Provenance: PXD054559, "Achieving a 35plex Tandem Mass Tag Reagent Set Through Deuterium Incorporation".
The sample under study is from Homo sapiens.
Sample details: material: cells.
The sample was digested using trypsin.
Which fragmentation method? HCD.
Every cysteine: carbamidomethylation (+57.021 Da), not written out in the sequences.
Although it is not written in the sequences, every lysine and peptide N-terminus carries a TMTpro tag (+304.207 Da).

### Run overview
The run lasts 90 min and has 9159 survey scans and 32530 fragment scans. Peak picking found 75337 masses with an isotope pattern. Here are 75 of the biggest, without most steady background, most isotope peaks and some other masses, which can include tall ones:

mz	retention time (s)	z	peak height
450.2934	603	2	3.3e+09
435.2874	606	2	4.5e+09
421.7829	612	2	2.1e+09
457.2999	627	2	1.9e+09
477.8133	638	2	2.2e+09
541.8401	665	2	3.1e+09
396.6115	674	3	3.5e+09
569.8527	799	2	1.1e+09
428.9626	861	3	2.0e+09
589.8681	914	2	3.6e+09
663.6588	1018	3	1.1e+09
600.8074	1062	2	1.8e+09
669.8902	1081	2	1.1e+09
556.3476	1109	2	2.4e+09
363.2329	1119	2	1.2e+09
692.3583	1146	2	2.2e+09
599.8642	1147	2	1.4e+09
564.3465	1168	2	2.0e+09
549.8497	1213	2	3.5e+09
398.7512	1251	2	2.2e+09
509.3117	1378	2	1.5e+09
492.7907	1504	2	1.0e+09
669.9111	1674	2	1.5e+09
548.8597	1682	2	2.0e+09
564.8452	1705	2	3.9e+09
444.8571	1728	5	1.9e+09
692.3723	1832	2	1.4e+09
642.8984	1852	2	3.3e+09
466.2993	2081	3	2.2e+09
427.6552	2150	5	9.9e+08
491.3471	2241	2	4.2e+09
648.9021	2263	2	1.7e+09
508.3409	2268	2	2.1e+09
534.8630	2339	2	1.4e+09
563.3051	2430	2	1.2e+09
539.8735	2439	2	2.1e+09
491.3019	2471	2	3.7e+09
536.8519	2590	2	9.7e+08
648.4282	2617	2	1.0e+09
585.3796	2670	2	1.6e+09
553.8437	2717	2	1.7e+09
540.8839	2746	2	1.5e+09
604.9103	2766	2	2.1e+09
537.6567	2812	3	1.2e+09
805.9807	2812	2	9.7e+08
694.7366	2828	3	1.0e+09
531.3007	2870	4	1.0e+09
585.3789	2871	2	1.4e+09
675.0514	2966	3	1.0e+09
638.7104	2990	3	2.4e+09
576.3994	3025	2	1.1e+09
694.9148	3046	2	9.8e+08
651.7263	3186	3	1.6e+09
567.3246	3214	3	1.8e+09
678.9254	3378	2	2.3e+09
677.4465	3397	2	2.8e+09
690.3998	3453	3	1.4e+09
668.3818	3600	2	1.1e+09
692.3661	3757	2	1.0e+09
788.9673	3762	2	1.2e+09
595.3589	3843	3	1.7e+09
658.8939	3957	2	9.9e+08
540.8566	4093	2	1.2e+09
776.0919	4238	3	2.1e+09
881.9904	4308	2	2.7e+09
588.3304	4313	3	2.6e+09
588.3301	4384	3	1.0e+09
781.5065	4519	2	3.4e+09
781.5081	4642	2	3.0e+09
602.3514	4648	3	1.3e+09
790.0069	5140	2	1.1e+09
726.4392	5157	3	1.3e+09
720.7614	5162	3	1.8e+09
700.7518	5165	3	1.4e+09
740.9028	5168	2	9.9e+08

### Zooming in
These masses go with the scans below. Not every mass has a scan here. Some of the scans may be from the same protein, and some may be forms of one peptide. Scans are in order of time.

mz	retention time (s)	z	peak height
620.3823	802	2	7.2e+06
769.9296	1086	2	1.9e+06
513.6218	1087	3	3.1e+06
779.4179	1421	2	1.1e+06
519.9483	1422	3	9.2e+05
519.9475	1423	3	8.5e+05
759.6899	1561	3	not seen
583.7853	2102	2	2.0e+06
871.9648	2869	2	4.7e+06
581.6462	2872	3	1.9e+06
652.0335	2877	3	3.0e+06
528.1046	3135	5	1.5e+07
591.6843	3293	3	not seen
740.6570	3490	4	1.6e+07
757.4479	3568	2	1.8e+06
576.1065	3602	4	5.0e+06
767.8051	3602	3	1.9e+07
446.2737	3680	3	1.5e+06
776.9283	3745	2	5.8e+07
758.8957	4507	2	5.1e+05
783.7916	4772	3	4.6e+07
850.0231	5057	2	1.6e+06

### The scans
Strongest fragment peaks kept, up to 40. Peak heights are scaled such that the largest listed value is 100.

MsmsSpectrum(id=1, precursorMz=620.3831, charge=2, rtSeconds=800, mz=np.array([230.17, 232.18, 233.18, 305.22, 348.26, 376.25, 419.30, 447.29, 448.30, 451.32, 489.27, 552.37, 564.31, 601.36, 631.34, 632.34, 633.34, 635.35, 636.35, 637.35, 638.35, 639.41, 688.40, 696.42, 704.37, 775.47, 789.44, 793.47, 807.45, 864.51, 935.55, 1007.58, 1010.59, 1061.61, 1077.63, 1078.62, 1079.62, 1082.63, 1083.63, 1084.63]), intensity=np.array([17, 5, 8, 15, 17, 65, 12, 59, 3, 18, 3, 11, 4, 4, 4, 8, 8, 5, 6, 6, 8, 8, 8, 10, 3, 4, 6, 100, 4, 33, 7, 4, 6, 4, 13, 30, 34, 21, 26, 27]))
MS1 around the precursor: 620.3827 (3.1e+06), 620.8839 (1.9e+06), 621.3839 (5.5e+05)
Shortlist:
  AAPGSTK	99%
Source protein: Splicing factor, arginine/serine-rich 19 (SCAF1, Q9H7N4)
Peak labels: y5+ 793.47, b1+ 376.25, b2+ 447.29, y6+ 864.51, y1+ 451.32, a1+ 348.26, whole tag 305.22, a2+ 419.30, y2+ 552.37, y4+ 696.42, y3+ 639.41, b5+ 688.40, b6+ 789.44, b4+ 601.36, y5-H2O+ 775.47

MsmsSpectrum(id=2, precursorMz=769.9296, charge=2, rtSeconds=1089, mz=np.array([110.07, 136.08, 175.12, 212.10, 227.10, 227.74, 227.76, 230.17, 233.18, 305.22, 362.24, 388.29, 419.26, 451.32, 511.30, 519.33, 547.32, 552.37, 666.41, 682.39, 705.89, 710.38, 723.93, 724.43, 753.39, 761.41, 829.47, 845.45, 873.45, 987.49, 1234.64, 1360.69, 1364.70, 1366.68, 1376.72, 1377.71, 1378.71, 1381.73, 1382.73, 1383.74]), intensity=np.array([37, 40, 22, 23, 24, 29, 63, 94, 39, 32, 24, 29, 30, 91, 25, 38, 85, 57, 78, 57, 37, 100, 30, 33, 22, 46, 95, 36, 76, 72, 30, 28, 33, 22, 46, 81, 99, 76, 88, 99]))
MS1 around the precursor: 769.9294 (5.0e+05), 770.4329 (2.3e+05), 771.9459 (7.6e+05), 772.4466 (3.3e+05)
Shortlist:
  GGQYYNTK	99%
Source protein: G-patch domain and KOW motifs-containing protein (GPKOW, Q92917)
Peak labels: b4+ 710.38, y4+ 829.47, y1+ 451.32, b3+ 547.32, y3+ 666.41, b5+ 873.45, b6+ 987.49, a4+ 682.39, y2+ 552.37, p-NH3++ 761.41, imm(Y) 136.08, a3+ 519.33, a5+ 845.45, whole tag 305.22, b2+ 419.26, b1+ 362.24

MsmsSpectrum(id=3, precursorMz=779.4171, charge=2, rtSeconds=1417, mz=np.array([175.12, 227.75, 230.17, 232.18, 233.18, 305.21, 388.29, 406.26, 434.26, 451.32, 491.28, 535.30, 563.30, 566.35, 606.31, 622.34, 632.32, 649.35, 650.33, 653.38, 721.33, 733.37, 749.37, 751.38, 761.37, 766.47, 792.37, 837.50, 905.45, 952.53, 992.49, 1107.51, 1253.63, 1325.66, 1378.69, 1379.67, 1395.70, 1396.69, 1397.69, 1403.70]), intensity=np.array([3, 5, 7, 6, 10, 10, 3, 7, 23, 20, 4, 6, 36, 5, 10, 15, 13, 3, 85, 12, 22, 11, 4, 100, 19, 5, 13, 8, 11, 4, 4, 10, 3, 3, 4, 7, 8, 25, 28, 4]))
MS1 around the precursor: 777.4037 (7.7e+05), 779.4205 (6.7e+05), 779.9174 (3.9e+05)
Shortlist:
  GEDDALSDK	98%
Source protein: Tribbles homolog 1 (TRIB1, Q96RU8)
Peak labels: b4+ 721.33, y1+ 451.32, b5+ 792.37, y3+ 653.38, b6+ 905.45, b8+ 1107.51, whole tag 305.21, b3+ 606.31, y5+ 837.50, y4+ 766.47, y2+ 566.35, b2+ 491.28, y6+ 952.53, b7+ 992.49

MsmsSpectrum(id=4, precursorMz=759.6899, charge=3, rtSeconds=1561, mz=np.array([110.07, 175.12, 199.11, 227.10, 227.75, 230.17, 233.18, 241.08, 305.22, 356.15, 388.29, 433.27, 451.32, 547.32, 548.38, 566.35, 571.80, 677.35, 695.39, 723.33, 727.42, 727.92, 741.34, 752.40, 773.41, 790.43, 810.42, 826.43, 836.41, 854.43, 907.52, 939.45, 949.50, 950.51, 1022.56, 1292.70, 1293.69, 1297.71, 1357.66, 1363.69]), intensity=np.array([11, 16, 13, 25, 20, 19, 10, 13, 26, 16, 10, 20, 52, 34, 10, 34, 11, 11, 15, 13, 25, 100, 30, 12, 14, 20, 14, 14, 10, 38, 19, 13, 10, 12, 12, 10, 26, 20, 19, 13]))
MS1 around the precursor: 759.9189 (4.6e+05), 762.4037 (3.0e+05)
Shortlist:
  M[Oxidation]DSSLPEEEEDEDK	99%
Source protein: Membrane-associated guanylate kinase, WW and PDZ domain-containing protein 3 (MAGI3, Q5TCQ9)
Peak labels: y1+ 451.32, b5+ 854.43, y2+ 566.35, b4+ 741.34, whole tag 305.22, b5-CH4SO+ 790.43, int PEE 356.15, y3+ 695.39, y4+ 810.42, a5+ 826.43, y5+ 939.45, b4-H2O+ 723.33, b4-CH4SO+ 677.35, b5-H2O+ 836.41

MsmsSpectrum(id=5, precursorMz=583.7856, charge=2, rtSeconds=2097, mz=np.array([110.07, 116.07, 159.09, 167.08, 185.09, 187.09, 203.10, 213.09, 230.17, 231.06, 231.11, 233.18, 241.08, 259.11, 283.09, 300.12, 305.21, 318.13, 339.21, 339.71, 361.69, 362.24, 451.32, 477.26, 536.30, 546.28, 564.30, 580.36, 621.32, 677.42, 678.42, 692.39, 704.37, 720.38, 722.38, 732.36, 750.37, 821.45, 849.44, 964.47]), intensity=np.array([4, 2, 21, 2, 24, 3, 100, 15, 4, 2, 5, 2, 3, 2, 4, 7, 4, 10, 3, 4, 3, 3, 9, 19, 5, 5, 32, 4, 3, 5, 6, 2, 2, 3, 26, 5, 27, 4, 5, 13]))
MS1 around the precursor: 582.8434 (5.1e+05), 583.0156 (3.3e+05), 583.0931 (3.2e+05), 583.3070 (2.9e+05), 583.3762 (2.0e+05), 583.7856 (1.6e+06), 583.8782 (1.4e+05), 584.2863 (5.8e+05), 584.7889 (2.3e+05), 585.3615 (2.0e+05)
Shortlist:
  GDSWVDPS	99%
Source protein: Atypical kinase COQ8B, mitochondrial (COQ8B, Q96D53)
Peak labels: y2+ 203.10, b3+ 564.30, b4+ 750.37, a4+ 722.38, y2-H2O+ 185.09, imm(W) 159.09, b2+ 477.26, int DP 213.09, b6+ 964.47, y3+ 318.13, y3-H2O+ 300.12, b4-H2O+ 732.36, a3+ 536.30, b5+ 849.44, b3-H2O+ 546.28, whole tag 305.21, a5+ 821.45, b1+ 362.24

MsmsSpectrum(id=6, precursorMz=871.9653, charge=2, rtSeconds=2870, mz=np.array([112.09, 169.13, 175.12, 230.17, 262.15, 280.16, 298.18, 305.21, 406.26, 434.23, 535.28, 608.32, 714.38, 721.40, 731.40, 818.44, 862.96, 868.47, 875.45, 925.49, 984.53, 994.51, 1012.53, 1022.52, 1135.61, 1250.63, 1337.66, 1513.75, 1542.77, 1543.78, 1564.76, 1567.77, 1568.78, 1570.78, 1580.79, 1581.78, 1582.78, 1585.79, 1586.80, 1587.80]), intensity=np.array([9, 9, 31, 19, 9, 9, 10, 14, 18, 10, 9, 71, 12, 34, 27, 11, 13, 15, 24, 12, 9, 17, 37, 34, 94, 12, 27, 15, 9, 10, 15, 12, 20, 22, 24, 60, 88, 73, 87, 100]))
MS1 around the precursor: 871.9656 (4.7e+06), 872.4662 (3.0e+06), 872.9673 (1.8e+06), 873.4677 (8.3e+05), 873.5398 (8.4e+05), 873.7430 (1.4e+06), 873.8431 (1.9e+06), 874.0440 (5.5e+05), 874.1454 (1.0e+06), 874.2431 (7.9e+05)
Shortlist:
  TSDIFGSPVTATSR	99%
Source protein: Jupiter microtubule associated homolog 2 (JPT2, Q9H910)
Peak labels: y11+ 1135.61, b3+ 608.32, b7+ 1012.53, y10+ 1022.52, b4+ 721.40, y1+ 175.12, y7+ 731.40, y13+ 1337.66, y9+ 875.45, b1+ 406.26, b7-H2O+ 994.51, b5+ 868.47, whole tag 305.21, p-H2O++ 862.96, y12+ 1250.63, b6+ 925.49, y7-NH3+ 714.38, y8+ 818.44, y4+ 434.23, int PVT 298.18, int PVT-H2O 280.16, a7+ 984.53, imm(R-NH3) 112.09, y5+ 535.28, y2+ 262.15

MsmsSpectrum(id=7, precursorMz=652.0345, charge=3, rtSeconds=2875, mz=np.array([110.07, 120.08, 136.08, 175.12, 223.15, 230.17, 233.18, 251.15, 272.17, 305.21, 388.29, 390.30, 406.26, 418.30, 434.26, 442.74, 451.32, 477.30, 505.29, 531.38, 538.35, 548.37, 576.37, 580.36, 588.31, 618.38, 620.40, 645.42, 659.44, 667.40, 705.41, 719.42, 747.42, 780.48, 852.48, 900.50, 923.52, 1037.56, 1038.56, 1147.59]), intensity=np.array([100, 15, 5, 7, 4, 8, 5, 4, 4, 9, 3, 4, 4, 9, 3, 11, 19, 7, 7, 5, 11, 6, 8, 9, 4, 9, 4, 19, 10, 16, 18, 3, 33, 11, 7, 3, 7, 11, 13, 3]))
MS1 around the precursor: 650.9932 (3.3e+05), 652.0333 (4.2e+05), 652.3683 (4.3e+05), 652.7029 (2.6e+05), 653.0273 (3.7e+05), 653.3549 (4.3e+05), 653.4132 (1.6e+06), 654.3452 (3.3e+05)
Shortlist:
  TAVEFANHLESK	99%
Source protein: Zinc finger protein 777 (ZNF777, Q9ULD5)
Peak labels: imm(H) 110.07, y1+ 451.32, b4+ 705.41, y3+ 667.40, imm(F) 120.08, b7+ iso1 1038.56, y2+ 538.35, y4+ 780.48, b7+ 1037.56, whole tag 305.21, b3+ 576.37, b6+ 923.52, b5+ 852.48, b2+ 477.30, a3+ 548.37, int HL-CO 223.15, int HL 251.15, b1+ 406.26

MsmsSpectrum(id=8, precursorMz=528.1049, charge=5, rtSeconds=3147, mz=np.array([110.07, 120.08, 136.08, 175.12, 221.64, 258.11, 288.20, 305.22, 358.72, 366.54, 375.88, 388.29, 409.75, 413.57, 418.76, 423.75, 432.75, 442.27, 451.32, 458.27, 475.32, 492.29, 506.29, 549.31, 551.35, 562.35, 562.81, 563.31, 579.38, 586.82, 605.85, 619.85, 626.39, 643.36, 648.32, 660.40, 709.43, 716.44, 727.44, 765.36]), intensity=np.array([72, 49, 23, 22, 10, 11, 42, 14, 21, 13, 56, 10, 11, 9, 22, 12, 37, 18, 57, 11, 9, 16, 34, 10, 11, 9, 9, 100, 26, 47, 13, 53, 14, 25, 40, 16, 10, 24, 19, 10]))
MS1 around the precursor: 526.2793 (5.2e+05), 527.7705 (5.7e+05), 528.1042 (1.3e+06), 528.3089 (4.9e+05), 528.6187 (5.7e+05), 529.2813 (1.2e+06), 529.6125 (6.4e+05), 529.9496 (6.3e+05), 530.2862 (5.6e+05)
Shortlist:
  HLATHFNLLIGAEAQHQK	99%
Source protein: Liprin-beta-1 (PPFIBP1, Q86W92)
Peak labels: b7++ 563.31, imm(H) 110.07, y1+ 451.32, b7+++ 375.88, b8++ 619.85, imm(F) 120.08, y8++ 586.82, b5++ 432.75, b6++ 506.29, y2+ 579.38, y9++ 643.36, y3+ 716.44, y3++ 358.72, b4+ 727.44, b1+ 442.27, whole tag 305.22, b3+ 626.39, b5-H2O++ 423.75, y5++ 458.27, int GAE 258.11, b1++ 221.64, b4-H2O+ 709.43, y2-NH3+ 562.35, b8+++ 413.57

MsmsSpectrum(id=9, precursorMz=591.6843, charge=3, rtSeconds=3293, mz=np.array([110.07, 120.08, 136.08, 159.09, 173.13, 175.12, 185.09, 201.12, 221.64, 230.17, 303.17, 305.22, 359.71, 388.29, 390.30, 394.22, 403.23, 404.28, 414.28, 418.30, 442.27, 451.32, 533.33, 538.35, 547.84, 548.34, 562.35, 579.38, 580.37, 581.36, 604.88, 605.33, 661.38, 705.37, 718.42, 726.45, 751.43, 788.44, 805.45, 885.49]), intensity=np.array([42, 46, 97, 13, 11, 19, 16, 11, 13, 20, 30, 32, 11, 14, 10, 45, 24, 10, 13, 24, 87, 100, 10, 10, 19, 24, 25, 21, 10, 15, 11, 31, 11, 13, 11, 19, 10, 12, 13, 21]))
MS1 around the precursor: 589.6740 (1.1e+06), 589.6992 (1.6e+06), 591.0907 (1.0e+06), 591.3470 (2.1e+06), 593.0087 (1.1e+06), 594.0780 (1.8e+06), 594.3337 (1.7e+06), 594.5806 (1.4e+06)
Shortlist:
  HYLSLQFQK with an M+1 precursor	99%
Source protein: Membrane-associated guanylate kinase, WW and PDZ domain-containing protein 3 (MAGI3, Q5TCQ9)
Peak labels: y1+ 451.32, imm(Y) 136.08, b1+ 442.27, imm(F) 120.08, b4-H2O++ 394.22, imm(H) 110.07, whole tag 305.22, b2+ 605.33, b2++ 303.17, y2-NH3+ 562.35, b4++ 403.23, y2+ 579.38, y3+ 726.45, b1++ 221.64, a1+ 414.28, b4+ 805.45, b3+ 718.42, int LS 201.12, int LS-CO 173.13, b3++ 359.71

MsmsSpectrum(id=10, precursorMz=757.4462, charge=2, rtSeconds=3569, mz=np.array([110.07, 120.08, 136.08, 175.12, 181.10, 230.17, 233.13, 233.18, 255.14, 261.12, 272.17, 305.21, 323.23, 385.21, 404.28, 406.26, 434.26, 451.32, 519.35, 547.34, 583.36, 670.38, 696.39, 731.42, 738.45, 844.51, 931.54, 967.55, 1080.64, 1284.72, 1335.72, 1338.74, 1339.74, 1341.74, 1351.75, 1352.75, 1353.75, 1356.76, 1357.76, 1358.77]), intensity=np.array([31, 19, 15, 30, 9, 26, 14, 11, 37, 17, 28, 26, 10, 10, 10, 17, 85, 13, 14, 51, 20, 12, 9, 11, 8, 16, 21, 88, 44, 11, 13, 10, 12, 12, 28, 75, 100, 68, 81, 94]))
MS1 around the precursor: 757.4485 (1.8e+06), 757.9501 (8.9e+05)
Shortlist:
  EIPSLSPTIPR	99%
Source protein: Zinc finger protein 777 (ZNF777, Q9ULD5)
Peak labels: y9+ 967.55, b1+ 434.26, b2+ 547.34, y10+ 1080.64, y2-NH3+ 255.14, y1+ 175.12, y2+ 272.17, whole tag 305.21, b6+ 931.54, y5+ 583.36, a1+ 406.26, b5+ 844.51, a2+ 519.35, y6+ 670.38, b4+ 731.42, int PSLS 385.21

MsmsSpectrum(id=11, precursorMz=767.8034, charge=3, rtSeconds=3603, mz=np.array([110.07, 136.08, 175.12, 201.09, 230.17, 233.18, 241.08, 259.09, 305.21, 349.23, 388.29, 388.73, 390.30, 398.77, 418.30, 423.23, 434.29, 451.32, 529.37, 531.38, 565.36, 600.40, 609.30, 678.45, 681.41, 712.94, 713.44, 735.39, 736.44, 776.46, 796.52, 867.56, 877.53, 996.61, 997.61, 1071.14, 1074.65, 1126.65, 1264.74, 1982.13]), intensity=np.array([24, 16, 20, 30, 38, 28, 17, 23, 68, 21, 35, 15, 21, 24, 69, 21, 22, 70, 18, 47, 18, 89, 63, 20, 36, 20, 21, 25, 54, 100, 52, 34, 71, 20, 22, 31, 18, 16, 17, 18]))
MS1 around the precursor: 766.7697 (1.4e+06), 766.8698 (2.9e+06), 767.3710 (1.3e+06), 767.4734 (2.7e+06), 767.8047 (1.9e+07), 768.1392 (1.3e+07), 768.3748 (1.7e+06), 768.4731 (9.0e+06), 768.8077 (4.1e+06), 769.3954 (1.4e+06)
Shortlist:
  LIFQEGKPVTEK	99%
Source protein: Lipopolysaccharide-responsive and beige-like anchor protein (LRBA, P50851)
Peak labels: y5+ 877.53, y1+ 451.32, b1+ 418.30, whole tag 305.21, b2+ 531.38, y3+ 681.41, a1+ 390.30, b7++ iso1 713.44, b7++ 712.94, b3+ 678.45

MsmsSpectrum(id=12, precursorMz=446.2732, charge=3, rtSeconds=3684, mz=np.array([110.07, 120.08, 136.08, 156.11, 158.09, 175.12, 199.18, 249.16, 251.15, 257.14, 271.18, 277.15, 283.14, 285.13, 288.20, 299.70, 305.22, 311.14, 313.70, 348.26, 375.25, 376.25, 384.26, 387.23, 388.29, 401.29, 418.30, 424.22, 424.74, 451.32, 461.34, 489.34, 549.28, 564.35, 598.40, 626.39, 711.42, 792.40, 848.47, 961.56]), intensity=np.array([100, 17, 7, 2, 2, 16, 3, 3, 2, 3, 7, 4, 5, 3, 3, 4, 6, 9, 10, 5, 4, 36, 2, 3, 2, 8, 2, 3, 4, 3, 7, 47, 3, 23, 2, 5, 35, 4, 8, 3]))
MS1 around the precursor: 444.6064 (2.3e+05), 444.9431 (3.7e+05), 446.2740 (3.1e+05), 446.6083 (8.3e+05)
Shortlist:
  ALHFYLIR	99%
Source protein: Ecto-ADP-ribosyltransferase 5 (ART5, Q96L15)
Peak labels: imm(H) 110.07, b2+ 489.34, b1+ 376.25, y5+ 711.42, y4+ 564.35, imm(F) 120.08, y1+ 175.12, b3++ 313.70, int FY 311.14, y3+ 401.29, y6+ 848.47, a2+ 461.34, y2-NH3+ 271.18, imm(Y) 136.08, whole tag 305.22, a1+ 348.26, int FY-CO 283.14, b3+ 626.39, int YL 277.15, y6++ 424.74, b4++ 387.23, y2+ 288.20, int HF-CO 257.14, int HF 285.13, int FYL 424.22, int YL-CO 249.16, y7+ 961.56, y3-NH3+ 384.26, y1-NH3+ 158.09, a3+ 598.40, int LH 251.15

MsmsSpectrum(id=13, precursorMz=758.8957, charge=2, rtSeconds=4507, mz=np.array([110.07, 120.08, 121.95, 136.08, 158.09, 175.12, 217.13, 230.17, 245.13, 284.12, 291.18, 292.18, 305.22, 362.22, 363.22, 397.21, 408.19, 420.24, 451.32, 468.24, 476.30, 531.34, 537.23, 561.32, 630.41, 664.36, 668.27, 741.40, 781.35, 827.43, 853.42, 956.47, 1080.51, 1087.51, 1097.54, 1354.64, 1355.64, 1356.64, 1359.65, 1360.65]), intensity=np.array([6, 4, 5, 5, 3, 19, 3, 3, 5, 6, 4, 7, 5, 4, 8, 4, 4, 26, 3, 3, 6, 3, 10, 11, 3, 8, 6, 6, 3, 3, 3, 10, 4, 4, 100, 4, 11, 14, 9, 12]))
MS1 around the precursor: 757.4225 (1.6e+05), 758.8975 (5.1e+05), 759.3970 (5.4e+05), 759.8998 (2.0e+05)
Shortlist:
  DPFYEMLAAR	99%
Source protein: Cytohesin-1 (CYTH1, Q15438) (or a close relative)
Peak labels: y9+ 1097.54, b1+ 420.24, y1+ 175.12, y5+ 561.32, b5+ 956.47, int PFYE 537.23, b3+ 664.36, int PFYEM 668.27, imm(Y) 136.08, whole tag 305.22, int PF 245.13, b6+ 1087.51, int PFY 408.19, y9-NH3+ 1080.51, imm(F) 120.08, y7+ 853.42, int PFYEML 781.35, b4+ 827.43, y1-NH3+ 158.09, int PF-CO 217.13

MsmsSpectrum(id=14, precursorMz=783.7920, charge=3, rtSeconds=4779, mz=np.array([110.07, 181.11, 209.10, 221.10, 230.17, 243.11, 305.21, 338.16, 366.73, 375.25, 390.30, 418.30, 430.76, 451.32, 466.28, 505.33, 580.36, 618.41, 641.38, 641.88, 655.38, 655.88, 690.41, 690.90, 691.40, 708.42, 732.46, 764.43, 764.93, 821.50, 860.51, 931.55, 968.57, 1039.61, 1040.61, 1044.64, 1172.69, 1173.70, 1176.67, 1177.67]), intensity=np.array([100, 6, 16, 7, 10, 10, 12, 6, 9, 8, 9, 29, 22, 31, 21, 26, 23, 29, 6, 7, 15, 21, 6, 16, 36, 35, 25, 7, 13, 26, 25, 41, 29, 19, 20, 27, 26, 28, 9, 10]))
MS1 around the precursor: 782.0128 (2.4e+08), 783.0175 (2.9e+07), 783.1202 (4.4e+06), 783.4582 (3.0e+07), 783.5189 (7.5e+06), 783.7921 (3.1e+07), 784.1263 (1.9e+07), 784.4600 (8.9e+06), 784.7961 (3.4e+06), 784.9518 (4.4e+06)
Shortlist:
  ISINQALQHAFIQEK with an M+1 precursor	90%
Source protein: Serine/threonine-protein kinase PRP4 homolog (PRP4K, Q13523)
Peak labels: imm(H) 110.07, b6+ 931.55, y3-NH3+ 691.40, y3+ 708.42, y1+ 451.32, b1+ 418.30, b3+ 618.41, y5+ 968.57, b8+ iso1 1173.70, b7+ 1044.64, y4+ 821.50, b8+ 1172.69, b2+ 505.33, b4+ 732.46, b5+ 860.51, y2+ 580.36, b9++ iso1 655.88, y6+ iso1 1040.61, y6+ 1039.61, int HA 209.10, b10++ 690.90, b9++ 655.38, b11++ iso1 764.93, whole tag 305.21, y7+ iso1 1177.67, int NQ 243.11, y7+ 1176.67, a1+ 390.30, b11++ 764.43, int HA-CO 181.11, y3-H2O+ 690.41

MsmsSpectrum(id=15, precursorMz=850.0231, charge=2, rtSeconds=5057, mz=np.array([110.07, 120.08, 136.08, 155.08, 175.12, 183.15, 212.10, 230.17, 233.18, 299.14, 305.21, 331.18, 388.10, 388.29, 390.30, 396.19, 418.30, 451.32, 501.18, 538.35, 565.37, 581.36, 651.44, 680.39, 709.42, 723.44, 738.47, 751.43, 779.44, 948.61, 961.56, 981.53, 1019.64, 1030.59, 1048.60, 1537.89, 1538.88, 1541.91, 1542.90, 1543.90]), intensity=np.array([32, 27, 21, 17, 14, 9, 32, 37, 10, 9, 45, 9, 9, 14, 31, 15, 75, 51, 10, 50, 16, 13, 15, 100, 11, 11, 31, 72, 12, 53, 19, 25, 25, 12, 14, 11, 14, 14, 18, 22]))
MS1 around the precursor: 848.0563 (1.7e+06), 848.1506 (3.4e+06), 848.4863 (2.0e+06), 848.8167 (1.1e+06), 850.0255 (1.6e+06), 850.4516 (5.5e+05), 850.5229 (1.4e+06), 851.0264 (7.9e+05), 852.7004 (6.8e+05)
Shortlist:
  LFDAPLSISK	90%
Source protein: WAS protein family homolog 6 (WASH6P, Q9NQA3) (or a close relative)
Peak labels: b3+ 680.39, b1+ 418.30, b4+ 751.43, y6+ 948.61, y1+ 451.32, y2+ 538.35, whole tag 305.21, y4+ 738.47, a1+ 390.30, imm(F) 120.08, y7+ 1019.64, b6+ 961.56, b2+ 565.37, y3+ 651.44, b7+ 1048.60, b7-H2O+ 1030.59, a4+ 723.44

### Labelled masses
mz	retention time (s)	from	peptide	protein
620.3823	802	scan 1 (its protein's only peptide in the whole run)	AAPGSTK	SCAF1 (rests on one peptide)
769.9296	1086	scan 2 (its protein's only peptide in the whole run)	GGQYYNTK	GPKOW (rests on one peptide)
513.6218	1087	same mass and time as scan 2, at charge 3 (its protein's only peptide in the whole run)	GGQYYNTK	GPKOW (rests on one peptide)
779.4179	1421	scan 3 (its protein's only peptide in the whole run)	GEDDALSDK	TRIB1 (rests on one peptide)
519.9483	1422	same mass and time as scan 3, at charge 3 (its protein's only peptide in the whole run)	GEDDALSDK	TRIB1 (rests on one peptide)
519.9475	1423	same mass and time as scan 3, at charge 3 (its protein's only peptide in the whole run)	GEDDALSDK	TRIB1 (rests on one peptide)
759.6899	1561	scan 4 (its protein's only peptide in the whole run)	M[Oxidation]DSSLPEEEEDEDK	MAGI3 (rests on one peptide)
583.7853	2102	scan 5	GDSWVDPS	COQ8B
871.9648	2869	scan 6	TSDIFGSPVTATSR	JPT2
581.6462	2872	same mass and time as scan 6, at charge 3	TSDIFGSPVTATSR	JPT2
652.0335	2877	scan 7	TAVEFANHLESK	ZNF777
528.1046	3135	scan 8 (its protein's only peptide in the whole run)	HLATHFNLLIGAEAQHQK	PPFIBP1 (rests on one peptide)
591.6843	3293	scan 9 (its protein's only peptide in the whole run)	HYLSLQFQK with an M+1 precursor	MAGI3 (rests on one peptide)
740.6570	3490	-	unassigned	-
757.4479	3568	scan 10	EIPSLSPTIPR	ZNF777
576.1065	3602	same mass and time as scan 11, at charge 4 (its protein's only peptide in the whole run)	LIFQEGKPVTEK	LRBA (rests on one peptide)
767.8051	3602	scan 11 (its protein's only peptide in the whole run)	LIFQEGKPVTEK	LRBA (rests on one peptide)
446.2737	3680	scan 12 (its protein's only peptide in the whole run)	ALHFYLIR	ART5 (rests on one peptide)
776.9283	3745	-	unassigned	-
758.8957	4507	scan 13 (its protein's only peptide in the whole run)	DPFYEMLAAR	CYTH1 (or a close relative) (rests on one peptide)
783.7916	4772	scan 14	ISINQALQHAFIQEK with an M+1 precursor	PRP4K
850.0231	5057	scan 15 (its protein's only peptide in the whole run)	LFDAPLSISK	WASH6P (or a close relative) (rests on one peptide)

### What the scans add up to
- Scans 4 and 9: 2 peptides of Membrane-associated guanylate kinase, WW and PDZ domain-containing protein 3 (MAGI3, Q5TCQ9). These scans cover residues 115-123 and 232-245 of its 1481 residues.
- Scans 7 and 10: 2 peptides of Zinc finger protein 777 (ZNF777, Q9ULD5). These scans cover residues 42-52 and 226-237 of its 831 residues.